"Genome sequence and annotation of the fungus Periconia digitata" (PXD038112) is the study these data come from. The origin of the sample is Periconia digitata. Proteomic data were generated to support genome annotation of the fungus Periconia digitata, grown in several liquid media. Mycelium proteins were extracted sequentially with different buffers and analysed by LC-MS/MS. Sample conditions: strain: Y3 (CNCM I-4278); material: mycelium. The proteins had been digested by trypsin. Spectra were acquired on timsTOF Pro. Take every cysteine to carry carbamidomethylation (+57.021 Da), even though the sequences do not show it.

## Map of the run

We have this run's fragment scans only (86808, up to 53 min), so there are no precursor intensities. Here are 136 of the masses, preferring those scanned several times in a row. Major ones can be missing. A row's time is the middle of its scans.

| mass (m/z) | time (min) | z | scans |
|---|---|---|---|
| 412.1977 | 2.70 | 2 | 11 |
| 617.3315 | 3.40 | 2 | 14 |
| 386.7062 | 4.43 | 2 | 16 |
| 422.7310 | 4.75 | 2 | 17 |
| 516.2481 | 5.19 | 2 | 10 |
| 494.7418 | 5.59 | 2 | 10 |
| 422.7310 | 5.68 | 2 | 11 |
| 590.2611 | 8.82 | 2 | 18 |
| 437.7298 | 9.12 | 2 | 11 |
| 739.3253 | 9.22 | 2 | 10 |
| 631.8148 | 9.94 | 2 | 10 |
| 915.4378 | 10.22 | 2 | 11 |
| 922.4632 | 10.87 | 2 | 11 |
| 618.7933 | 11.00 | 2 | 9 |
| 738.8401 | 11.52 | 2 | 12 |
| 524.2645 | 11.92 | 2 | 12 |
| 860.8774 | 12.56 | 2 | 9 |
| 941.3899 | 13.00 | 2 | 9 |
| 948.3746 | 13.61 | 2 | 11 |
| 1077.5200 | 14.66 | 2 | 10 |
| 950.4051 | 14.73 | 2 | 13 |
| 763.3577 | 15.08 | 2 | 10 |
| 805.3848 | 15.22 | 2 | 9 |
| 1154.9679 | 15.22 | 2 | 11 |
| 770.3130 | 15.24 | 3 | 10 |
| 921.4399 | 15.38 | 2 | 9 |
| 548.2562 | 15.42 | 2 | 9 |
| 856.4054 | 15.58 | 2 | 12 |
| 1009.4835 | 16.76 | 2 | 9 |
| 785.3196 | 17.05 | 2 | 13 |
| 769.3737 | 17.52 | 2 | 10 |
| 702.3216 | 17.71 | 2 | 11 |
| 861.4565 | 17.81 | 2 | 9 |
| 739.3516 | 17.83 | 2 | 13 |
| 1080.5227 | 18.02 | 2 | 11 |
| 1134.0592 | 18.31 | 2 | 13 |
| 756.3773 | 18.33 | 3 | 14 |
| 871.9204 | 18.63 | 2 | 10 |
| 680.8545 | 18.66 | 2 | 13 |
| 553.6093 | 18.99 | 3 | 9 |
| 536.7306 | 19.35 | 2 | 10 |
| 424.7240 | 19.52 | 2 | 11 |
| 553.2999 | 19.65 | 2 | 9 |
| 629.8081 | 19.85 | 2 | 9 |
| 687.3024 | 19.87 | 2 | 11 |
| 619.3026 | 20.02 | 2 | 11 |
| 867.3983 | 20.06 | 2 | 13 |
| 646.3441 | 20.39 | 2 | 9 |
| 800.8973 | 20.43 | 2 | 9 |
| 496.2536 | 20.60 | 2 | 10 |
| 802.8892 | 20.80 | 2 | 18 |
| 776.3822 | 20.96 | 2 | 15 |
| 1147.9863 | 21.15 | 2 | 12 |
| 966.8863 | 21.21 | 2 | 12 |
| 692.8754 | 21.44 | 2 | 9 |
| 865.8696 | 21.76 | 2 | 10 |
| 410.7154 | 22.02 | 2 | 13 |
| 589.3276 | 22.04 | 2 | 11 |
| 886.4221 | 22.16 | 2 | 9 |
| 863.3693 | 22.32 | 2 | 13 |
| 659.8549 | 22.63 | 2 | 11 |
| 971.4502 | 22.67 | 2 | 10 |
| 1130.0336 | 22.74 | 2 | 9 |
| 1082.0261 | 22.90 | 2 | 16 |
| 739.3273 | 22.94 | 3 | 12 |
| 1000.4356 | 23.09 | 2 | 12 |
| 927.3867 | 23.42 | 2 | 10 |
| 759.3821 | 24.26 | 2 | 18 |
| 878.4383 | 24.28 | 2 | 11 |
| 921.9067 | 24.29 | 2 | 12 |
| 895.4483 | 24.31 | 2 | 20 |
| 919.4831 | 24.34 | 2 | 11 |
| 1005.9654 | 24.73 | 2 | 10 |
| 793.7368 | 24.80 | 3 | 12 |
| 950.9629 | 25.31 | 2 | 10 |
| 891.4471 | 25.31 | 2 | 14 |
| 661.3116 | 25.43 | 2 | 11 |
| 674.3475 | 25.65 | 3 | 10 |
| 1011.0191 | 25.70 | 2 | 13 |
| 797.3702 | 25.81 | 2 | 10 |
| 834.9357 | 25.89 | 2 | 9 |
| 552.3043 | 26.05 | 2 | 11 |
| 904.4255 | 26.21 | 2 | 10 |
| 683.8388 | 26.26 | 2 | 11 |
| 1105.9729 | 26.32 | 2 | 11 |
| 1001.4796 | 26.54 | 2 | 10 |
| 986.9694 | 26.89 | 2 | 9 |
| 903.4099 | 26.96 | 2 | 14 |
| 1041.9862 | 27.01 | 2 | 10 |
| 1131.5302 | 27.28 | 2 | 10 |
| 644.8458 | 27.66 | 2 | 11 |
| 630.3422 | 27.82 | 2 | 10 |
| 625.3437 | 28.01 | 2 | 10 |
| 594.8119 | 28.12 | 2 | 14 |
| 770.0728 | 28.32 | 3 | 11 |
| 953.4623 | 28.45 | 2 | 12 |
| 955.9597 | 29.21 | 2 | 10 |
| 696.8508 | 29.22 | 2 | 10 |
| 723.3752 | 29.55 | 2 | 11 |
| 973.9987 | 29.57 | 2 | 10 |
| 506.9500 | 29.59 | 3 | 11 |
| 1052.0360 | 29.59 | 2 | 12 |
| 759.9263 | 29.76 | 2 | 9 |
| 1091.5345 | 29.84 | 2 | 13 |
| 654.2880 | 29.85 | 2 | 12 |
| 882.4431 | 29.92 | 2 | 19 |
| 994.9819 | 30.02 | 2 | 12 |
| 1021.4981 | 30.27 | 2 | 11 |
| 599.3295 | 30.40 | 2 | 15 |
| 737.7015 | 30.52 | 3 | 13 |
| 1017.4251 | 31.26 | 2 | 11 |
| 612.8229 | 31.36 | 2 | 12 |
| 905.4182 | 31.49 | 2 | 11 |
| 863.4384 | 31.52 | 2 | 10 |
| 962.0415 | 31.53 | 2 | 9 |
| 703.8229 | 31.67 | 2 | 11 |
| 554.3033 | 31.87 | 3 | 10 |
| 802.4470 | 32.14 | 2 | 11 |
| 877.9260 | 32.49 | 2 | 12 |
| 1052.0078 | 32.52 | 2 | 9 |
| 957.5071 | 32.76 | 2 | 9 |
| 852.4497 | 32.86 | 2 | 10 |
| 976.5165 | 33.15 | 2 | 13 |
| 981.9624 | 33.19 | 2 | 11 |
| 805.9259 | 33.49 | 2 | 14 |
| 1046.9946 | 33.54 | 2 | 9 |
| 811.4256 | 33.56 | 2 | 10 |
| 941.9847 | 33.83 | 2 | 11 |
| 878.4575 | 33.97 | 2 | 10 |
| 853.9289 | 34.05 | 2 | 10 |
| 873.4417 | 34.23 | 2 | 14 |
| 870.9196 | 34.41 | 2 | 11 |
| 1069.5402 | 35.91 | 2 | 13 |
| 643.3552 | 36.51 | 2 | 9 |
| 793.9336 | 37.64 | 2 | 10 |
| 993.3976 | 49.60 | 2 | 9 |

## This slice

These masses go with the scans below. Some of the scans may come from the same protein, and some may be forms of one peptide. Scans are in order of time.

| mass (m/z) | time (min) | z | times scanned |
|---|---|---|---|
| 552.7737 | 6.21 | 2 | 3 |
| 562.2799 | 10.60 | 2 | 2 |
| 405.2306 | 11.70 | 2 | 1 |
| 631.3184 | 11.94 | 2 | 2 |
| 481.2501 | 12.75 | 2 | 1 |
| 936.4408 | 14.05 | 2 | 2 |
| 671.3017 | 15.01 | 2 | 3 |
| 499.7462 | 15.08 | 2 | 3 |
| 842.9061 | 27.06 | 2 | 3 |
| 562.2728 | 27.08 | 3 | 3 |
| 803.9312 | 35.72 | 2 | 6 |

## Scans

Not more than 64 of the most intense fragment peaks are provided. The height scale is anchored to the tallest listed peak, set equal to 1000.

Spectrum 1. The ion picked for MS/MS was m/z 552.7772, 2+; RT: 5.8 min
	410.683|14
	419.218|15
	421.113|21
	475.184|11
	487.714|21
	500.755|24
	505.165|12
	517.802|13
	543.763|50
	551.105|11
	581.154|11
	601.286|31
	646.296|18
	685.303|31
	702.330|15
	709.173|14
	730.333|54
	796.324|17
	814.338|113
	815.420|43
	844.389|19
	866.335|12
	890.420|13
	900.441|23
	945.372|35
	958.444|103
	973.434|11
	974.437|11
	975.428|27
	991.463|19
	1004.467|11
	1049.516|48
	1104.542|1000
Leading candidate: ITDRDELDK (90%)
Fragment annotation: [(601.286, "b5"), (730.333, "b6"), (890.420, "y7"), (958.444, "b8"), (974.437, "y8-17"), (991.463, "y8"), (1104.542, "precursor")]

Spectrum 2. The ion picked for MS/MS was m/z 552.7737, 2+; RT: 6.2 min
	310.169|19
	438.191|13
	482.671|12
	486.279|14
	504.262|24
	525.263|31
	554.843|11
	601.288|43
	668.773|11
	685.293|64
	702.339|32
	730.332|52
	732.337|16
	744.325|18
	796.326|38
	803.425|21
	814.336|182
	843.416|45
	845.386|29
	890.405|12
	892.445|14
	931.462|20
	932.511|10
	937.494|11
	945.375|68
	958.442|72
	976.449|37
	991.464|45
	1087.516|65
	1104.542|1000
The same precursor as scan 1 and at about the same time. Shared peaks include that scan's b5, b6, b8 and y8.
Leading candidate: ITDRDELDK (90%)
Fragment annotation: [(504.262, "y4"), (601.288, "b5"), (702.339, "a6"), (730.332, "b6"), (843.416, "b7"), (958.442, "b8"), (991.464, "y8"), (1104.542, "precursor")]
Probable second peptide in the scan: CMECGSAYK (2+, m/z 553.20): y5 525.263, y6 685.293, y7 814.336, y8 945.375

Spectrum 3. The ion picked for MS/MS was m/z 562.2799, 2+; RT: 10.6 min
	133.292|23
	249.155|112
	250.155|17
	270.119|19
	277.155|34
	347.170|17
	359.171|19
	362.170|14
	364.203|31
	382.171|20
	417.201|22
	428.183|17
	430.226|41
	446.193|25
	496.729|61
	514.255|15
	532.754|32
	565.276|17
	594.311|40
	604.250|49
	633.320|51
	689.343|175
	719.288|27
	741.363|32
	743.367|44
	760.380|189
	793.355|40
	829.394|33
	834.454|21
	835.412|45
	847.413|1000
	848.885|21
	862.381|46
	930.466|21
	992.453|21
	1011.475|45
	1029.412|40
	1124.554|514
Leading candidate: LYSAGTTGEPK (80%)
Fragment annotation: [(249.155, "a2"), (277.155, "b2"), (430.226, "y4"), (689.343, "y7"), (760.380, "y8"), (829.394, "y9-18"), (847.413, "y9"), (862.381, "b9-18"), (992.453, "y10-18")]

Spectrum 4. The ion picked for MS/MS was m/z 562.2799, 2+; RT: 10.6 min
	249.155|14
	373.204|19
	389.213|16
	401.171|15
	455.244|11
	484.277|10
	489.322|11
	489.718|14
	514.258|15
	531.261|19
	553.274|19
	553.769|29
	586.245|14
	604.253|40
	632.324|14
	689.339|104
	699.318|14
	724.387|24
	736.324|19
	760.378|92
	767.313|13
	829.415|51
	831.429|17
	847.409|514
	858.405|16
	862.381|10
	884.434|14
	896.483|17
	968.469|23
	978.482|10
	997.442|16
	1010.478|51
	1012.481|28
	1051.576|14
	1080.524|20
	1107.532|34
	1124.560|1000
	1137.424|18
Leading candidate: LYSAGTTGEPK (99%)
Fragment annotation: [(249.155, "a2"), (373.204, "y3"), (514.258, "y5-17"), (553.274, "precursor-18(2+)"), (553.769, "precursor-17(2+)"), (632.324, "y6"), (689.339, "y7"), (760.378, "y8"), (829.415, "y9-18"), (847.409, "y9"), (862.381, "b9-18"), (1010.478, "y10")]

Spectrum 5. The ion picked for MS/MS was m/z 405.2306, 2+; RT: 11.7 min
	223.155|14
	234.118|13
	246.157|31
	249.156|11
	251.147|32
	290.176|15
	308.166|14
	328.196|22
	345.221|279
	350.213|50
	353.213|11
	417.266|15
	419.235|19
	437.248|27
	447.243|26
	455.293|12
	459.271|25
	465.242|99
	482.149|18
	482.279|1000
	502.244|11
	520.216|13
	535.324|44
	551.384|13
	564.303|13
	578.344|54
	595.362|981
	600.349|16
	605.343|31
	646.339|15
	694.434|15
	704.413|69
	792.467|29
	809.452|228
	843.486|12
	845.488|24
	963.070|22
Leading candidate: DVLHVAR (99%)
Fragment annotation: [(223.155, "internal-LH-28"), (246.157, "y2"), (251.147, "internal-LH"), (328.196, "y3-17"), (345.221, "y3"), (350.213, "internal-VLH"), (437.248, "a4"), (465.242, "b4"), (482.279, "y4"), (564.303, "b5"), (595.362, "y5"), (694.434, "y6"), (809.452, "precursor")]

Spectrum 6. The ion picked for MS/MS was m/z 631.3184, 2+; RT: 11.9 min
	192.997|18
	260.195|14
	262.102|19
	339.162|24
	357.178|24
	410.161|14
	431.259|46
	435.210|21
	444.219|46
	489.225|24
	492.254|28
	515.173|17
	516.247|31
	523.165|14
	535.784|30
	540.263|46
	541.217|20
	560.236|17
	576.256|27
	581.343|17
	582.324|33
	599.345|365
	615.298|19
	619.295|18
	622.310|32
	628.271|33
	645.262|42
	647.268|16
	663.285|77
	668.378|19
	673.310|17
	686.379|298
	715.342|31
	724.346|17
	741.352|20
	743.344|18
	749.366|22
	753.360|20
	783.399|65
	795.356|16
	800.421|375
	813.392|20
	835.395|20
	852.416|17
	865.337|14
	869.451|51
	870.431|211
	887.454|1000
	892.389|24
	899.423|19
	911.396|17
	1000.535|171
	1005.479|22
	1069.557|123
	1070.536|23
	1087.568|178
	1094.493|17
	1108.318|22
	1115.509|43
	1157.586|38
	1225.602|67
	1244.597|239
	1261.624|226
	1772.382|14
Leading candidate: SSSISNSPAGNLK (99%)
Fragment annotation: [(260.195, "y2"), (262.102, "b3"), (357.178, "b4-18"), (431.259, "y4"), (492.254, "y10-17(2+)"), (576.256, "b6"), (582.324, "y6-17"), (599.345, "y6"), (622.310, "precursor-18(2+)"), (663.285, "b7"), (686.379, "y7"), (783.399, "y8-17"), (800.421, "y8"), (870.431, "y9-17"), (887.454, "y9"), (1000.535, "y10"), (1069.557, "y11-18"), (1070.536, "y11-17"), (1087.568, "y11"), (1261.624, "precursor")]

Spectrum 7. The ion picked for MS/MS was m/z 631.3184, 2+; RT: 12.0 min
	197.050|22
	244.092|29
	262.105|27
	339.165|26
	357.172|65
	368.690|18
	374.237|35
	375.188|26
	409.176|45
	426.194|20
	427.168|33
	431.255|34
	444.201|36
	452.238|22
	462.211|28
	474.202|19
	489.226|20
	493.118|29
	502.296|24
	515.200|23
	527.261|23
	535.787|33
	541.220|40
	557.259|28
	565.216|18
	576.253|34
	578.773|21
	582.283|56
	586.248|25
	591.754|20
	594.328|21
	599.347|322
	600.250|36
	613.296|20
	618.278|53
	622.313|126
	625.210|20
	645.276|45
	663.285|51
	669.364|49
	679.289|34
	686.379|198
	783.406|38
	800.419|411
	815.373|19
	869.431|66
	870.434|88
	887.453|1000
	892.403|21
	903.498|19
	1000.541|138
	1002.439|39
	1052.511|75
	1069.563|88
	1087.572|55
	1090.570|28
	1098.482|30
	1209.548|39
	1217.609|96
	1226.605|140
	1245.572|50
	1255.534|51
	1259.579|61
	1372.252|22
The same precursor as scan 6 and at about the same time. The peaks in common include that scan's b7, y4, y6, y7, y8, y9, y10 and y11.
Leading candidate: SSSISNSPAGNLK (99%)
Fragment annotation: [(244.092, "b3-18"), (262.105, "b3"), (357.172, "b4-18"), (374.237, "y3"), (375.188, "b4"), (431.255, "y4"), (444.201, "b5-18"), (462.211, "b5"), (502.296, "y5"), (535.787, "y11-17(2+)"), (576.253, "b6"), (599.347, "y6"), (622.313, "precursor-18(2+)"), (645.276, "b7-18"), (663.285, "b7"), (669.364, "y7-17"), (686.379, "y7"), (783.406, "y8-17"), (800.419, "y8"), (869.431, "y9-18"), (870.434, "y9-17"), (887.453, "y9"), (1000.541, "y10"), (1002.439, "b11"), (1069.563, "y11-18"), (1087.572, "y11"), (1098.482, "b12-17")]

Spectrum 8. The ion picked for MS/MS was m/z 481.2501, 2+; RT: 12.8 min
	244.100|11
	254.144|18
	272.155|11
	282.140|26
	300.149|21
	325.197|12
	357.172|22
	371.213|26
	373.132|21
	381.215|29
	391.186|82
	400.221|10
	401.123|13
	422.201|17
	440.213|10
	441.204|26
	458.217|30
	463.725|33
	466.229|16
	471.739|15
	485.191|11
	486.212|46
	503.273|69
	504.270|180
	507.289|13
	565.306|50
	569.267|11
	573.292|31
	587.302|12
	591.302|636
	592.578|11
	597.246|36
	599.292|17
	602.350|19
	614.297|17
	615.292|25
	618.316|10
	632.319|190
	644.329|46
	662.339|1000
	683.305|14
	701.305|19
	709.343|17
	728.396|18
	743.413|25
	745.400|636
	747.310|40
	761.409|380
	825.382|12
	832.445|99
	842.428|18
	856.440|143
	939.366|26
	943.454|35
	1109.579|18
Leading candidate: EAVASITDR (99%)
Fragment annotation: [(272.155, "a3"), (282.140, "b3-18"), (300.149, "b3"), (381.215, "y7(2+)"), (391.186, "y3"), (440.213, "b5-18"), (458.217, "b5"), (504.270, "y4"), (573.292, "y5-18"), (591.302, "y5"), (644.329, "y6-18"), (662.339, "y6"), (743.413, "y7-18"), (761.409, "y7"), (832.445, "y8")]
Probable second peptide in the scan: SQLENELK (2+, m/z 480.75): y4 503.273, y5 632.319, b6 701.305, y6 745.400

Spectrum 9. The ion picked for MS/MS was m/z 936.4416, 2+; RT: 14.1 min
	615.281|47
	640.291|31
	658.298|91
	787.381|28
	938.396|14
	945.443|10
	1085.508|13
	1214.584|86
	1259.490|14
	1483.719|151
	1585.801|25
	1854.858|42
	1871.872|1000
Leading candidate: unassigned

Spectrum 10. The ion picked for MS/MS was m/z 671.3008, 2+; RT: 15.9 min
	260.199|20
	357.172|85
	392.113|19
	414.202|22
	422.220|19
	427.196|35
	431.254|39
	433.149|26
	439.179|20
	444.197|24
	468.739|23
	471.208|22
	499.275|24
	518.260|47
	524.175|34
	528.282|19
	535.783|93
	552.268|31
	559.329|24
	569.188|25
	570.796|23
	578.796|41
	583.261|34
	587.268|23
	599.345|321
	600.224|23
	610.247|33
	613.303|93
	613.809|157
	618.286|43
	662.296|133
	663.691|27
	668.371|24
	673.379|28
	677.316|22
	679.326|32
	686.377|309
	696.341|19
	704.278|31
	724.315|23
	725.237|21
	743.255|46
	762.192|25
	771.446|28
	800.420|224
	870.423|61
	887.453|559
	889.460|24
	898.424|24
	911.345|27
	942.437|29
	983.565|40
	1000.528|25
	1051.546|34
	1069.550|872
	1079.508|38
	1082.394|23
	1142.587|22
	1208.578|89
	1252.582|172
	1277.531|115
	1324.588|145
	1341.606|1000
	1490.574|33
Against scan 6, this peptide measures about 79.96 Da heavier. The peaks in common include scan 6's y2, y4, y6, y7, y8, y9 and y10. Moved by the same mass: scan 6's b7 to 743.255.
Leading candidate: SSS[+79.9663]ISNSPAGNLK (65%); alternatively SS[+79.9663]SISNSPAGNLK (30%)
Too few site-determining ions to place the modification firmly.
Fragment annotation for the leading candidate: [(260.199, "y2"), (357.172, "b4-98"), (431.254, "y4"), (524.175, "b5-18"), (578.796, "y12-98(2+)"), (599.345, "y6"), (662.296, "precursor-18(2+)"), (668.371, "y7-18"), (686.377, "y7"), (725.237, "b7-18"), (743.255, "b7"), (800.420, "y8"), (870.423, "y9-17"), (887.453, "y9"), (911.345, "b9"), (1000.528, "y10"), (1069.550, "y11-98"), (1082.394, "b11")]

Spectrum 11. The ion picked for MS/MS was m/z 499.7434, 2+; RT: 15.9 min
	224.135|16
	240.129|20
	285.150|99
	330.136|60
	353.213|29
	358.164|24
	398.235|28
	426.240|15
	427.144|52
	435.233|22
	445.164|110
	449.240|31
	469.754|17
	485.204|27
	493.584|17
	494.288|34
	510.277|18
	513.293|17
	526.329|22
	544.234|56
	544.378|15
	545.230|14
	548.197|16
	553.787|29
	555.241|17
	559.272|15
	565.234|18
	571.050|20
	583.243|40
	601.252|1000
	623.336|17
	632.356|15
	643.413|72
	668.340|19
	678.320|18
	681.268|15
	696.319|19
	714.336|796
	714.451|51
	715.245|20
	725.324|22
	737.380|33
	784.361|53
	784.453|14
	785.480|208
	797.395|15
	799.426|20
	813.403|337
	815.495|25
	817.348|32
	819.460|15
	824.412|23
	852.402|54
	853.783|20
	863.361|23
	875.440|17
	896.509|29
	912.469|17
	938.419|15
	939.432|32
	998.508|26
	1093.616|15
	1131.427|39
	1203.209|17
Leading candidate: ANVLGVDSSH (99%)
Fragment annotation: [(285.150, "b3"), (330.136, "y3"), (398.235, "b4"), (445.164, "y4"), (544.234, "y5"), (583.243, "y6-18"), (601.252, "y6"), (696.319, "y7-18"), (714.336, "y7"), (813.403, "y8")]

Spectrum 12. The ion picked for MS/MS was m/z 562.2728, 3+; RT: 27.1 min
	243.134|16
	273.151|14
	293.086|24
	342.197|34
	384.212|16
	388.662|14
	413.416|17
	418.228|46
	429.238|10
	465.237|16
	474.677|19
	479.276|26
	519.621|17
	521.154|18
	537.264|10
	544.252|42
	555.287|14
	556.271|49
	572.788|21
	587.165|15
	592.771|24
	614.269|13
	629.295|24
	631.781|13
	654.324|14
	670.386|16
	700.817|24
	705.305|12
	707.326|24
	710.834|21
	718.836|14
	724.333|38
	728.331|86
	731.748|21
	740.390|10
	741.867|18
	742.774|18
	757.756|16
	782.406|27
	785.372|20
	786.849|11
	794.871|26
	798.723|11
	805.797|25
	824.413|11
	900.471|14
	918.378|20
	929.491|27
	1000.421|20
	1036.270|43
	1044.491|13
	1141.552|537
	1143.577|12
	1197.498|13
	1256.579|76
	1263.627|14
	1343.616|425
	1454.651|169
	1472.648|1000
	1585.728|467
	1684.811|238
Leading candidate: VLESDPDFNLHVDGK (99%)
Fragment annotation: [(342.197, "b3"), (418.228, "y4"), (429.238, "b4"), (465.237, "y8(2+)"), (537.264, "y5-18"), (544.252, "b5"), (555.287, "y5"), (556.271, "precursor-18(3+)"), (724.333, "internal-PDFNLH"), (728.331, "y13-17(2+)"), (782.406, "y7"), (929.491, "y8"), (1000.421, "b9-17"), (1044.491, "y9"), (1141.552, "y10"), (1256.579, "y11"), (1343.616, "y12"), (1454.651, "y13-18"), (1472.648, "y13"), (1585.728, "y14")]

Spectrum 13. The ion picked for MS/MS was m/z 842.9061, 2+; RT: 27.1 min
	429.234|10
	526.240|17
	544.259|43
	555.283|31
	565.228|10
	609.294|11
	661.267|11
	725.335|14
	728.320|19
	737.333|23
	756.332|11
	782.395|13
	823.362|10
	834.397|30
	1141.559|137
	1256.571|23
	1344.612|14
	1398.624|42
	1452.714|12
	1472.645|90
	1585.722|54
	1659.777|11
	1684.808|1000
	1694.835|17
Same neutral mass as scan 12, at another charge and at about the same time. Recurring here: that scan's b4, b5, y5, y7, y10, y11, y13 and y14.
Leading candidate: VLESDPDFNLHVDGK (90%)
Fragment annotation: [(429.234, "b4"), (526.240, "b5-18"), (544.259, "b5"), (555.283, "y5"), (728.320, "y13-17(2+)"), (756.332, "b7"), (782.395, "y7"), (834.397, "precursor-17(2+)"), (1141.559, "y10"), (1256.571, "y11"), (1472.645, "y13"), (1585.722, "y14"), (1684.808, "precursor")]

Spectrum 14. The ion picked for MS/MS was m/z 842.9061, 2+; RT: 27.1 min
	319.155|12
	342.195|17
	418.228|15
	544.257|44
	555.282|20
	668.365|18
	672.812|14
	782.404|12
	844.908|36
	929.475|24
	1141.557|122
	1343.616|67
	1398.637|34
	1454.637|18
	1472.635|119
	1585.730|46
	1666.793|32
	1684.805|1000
Same precursor as scan 13 and at about the same time. The peaks in common include scan 13's b5, y5, y7, y10, y13 and y14.
Leading candidate: VLESDPDFNLHVDGK (99%)
Fragment annotation: [(319.155, "y3"), (342.195, "b3"), (418.228, "y4"), (544.257, "b5"), (555.282, "y5"), (668.365, "y6"), (782.404, "y7"), (929.475, "y8"), (1141.557, "y10"), (1343.616, "y12"), (1454.637, "y13-18"), (1472.635, "y13"), (1585.730, "y14"), (1684.805, "precursor")]

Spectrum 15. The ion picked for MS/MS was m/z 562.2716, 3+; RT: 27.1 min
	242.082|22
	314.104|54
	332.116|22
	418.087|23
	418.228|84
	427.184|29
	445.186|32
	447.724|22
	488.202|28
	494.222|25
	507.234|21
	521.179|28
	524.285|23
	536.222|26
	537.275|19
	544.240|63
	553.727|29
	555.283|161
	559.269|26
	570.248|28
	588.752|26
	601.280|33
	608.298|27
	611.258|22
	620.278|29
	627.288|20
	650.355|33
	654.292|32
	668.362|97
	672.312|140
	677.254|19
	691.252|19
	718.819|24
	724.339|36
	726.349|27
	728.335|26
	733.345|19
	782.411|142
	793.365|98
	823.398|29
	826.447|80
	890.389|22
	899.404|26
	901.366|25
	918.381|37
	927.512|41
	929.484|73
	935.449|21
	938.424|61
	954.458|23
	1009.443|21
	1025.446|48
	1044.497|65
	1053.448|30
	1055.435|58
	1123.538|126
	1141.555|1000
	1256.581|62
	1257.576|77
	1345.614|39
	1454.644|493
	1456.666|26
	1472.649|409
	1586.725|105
The same precursor as scan 12 and at about the same time. Shared peaks include scan 12's y4, y5, y7, y8, y9, y10, y11 and y13.
Leading candidate: VLESDPDFNLHVDGK (99%)
Fragment annotation: [(418.228, "y4"), (445.186, "internal-LESD"), (537.275, "y5-18"), (555.283, "y5"), (620.278, "y11-17(2+)"), (650.355, "y6-18"), (668.362, "y6"), (672.312, "y12(2+)"), (724.339, "internal-PDFNLH"), (782.411, "y7"), (793.365, "y14(2+)"), (929.484, "y8"), (1044.497, "y9"), (1123.538, "y10-18"), (1141.555, "y10"), (1256.581, "y11"), (1257.576, "y11+i"), (1454.644, "y13-18"), (1472.649, "y13")]

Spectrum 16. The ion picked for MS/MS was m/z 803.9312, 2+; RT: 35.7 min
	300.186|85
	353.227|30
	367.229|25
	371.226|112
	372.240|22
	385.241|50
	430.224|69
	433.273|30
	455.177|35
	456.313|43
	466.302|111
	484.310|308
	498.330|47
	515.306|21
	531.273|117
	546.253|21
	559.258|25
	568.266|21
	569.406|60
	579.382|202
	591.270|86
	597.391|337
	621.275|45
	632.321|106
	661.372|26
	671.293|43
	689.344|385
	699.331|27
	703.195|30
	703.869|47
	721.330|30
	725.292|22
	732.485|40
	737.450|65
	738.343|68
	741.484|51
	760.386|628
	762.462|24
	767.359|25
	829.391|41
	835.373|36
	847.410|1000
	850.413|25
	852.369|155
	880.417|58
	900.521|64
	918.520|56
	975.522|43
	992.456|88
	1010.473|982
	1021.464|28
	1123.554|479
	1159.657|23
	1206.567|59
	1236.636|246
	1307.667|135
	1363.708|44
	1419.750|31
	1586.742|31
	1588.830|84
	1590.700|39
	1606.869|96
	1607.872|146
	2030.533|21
Relative to scan 4, this peptide measures about 483.30 Da heavier. Shared peaks include that scan's y6, y7, y8, y9 and y10.
Leading candidate: SLVALLYSAGTTGEPK (99%)
Fragment annotation: [(300.186, "b3"), (371.226, "b4"), (430.224, "y4"), (456.313, "a5"), (466.302, "b5-18"), (484.310, "b5"), (531.273, "y5"), (579.382, "b6-18"), (597.391, "b6"), (632.321, "y6"), (689.344, "y7"), (703.869, "y14(2+)"), (760.386, "y8"), (829.391, "y9-18"), (847.410, "y9"), (900.521, "b9-18"), (918.520, "b9"), (992.456, "y10-18"), (1010.473, "y10"), (1123.554, "y11"), (1236.636, "y12"), (1307.667, "y13"), (1363.708, "b14")]

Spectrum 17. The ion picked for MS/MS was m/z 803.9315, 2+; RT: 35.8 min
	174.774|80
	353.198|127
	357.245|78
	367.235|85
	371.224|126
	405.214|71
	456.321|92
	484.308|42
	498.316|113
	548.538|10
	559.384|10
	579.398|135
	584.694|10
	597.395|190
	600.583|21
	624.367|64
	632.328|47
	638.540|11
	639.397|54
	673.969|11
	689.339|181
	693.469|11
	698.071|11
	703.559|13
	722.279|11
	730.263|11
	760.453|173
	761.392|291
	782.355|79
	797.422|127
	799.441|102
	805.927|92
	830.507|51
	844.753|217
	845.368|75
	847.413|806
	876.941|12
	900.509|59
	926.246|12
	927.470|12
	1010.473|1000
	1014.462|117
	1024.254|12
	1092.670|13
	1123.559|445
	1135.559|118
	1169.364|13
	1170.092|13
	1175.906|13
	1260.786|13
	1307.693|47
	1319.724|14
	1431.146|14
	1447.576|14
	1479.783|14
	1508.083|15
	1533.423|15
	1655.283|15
Same precursor as scan 16 and at about the same time. Shared peaks include scan 16's b5, b6, y6, y7, y9, y10, y11 and y13.
Leading candidate: SLVALLYSAGTTGEPK (90%)
Fragment annotation: [(371.224, "b4"), (484.308, "b5"), (579.398, "b6-18"), (597.395, "b6"), (632.328, "y6"), (689.339, "y7"), (760.453, "b7"), (847.413, "y9"), (900.509, "b9-18"), (1010.473, "y10"), (1123.559, "y11"), (1307.693, "y13")]

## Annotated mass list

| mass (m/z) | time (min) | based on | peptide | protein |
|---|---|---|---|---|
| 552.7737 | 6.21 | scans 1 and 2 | ITDRDELDK | AMP-dependent synthetase/ligase domain-containing protein (A0A9W4XLB0) |
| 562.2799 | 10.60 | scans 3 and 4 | LYSAGTTGEPK | AMP-dependent synthetase/ligase domain-containing protein (A0A9W4XLB0) |
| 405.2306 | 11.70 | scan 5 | DVLHVAR | AMP-dependent synthetase/ligase domain-containing protein (A0A9W4XLB0) |
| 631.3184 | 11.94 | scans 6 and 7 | SSSISNSPAGNLK | Fatty acid hydroxylase domain-containing protein (A0A9W4XT13) |
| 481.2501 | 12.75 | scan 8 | EAVASITDR | AMP-dependent synthetase/ligase domain-containing protein (A0A9W4XLB0) |
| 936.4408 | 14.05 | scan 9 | unknown | - |
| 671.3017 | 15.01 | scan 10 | SSS[+79.9663]ISNSPAGNLK (site uncertain) | Fatty acid hydroxylase domain-containing protein (A0A9W4XT13) |
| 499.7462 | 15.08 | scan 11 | ANVLGVDSSH | Fatty acid hydroxylase domain-containing protein (A0A9W4XT13) |
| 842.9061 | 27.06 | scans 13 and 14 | VLESDPDFNLHVDGK | AMP-dependent synthetase/ligase domain-containing protein (A0A9W4XLB0) |
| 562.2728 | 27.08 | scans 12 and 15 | VLESDPDFNLHVDGK | AMP-dependent synthetase/ligase domain-containing protein (A0A9W4XLB0) |
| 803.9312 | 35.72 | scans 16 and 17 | SLVALLYSAGTTGEPK | AMP-dependent synthetase/ligase domain-containing protein (A0A9W4XLB0) |

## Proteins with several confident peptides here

- Scans 1, 2, 4, 5, 8, 12, 13, 14, 15, 16 and 17: 6 peptides of AMP-dependent synthetase/ligase domain-containing protein (PDIGIT_LOCUS2290, A0A9W4XLB0). These scans cover residues 135-150, 156-170 and 190-214 of its 231 residues. Scan 3 may belong here too.
- Scans 6, 7, 10 and 11: 2 peptides of Fatty acid hydroxylase domain-containing protein (PDIGIT_LOCUS9634, A0A9W4XT13). These scans cover residues 401-413 and 428-437 of its 437 residues.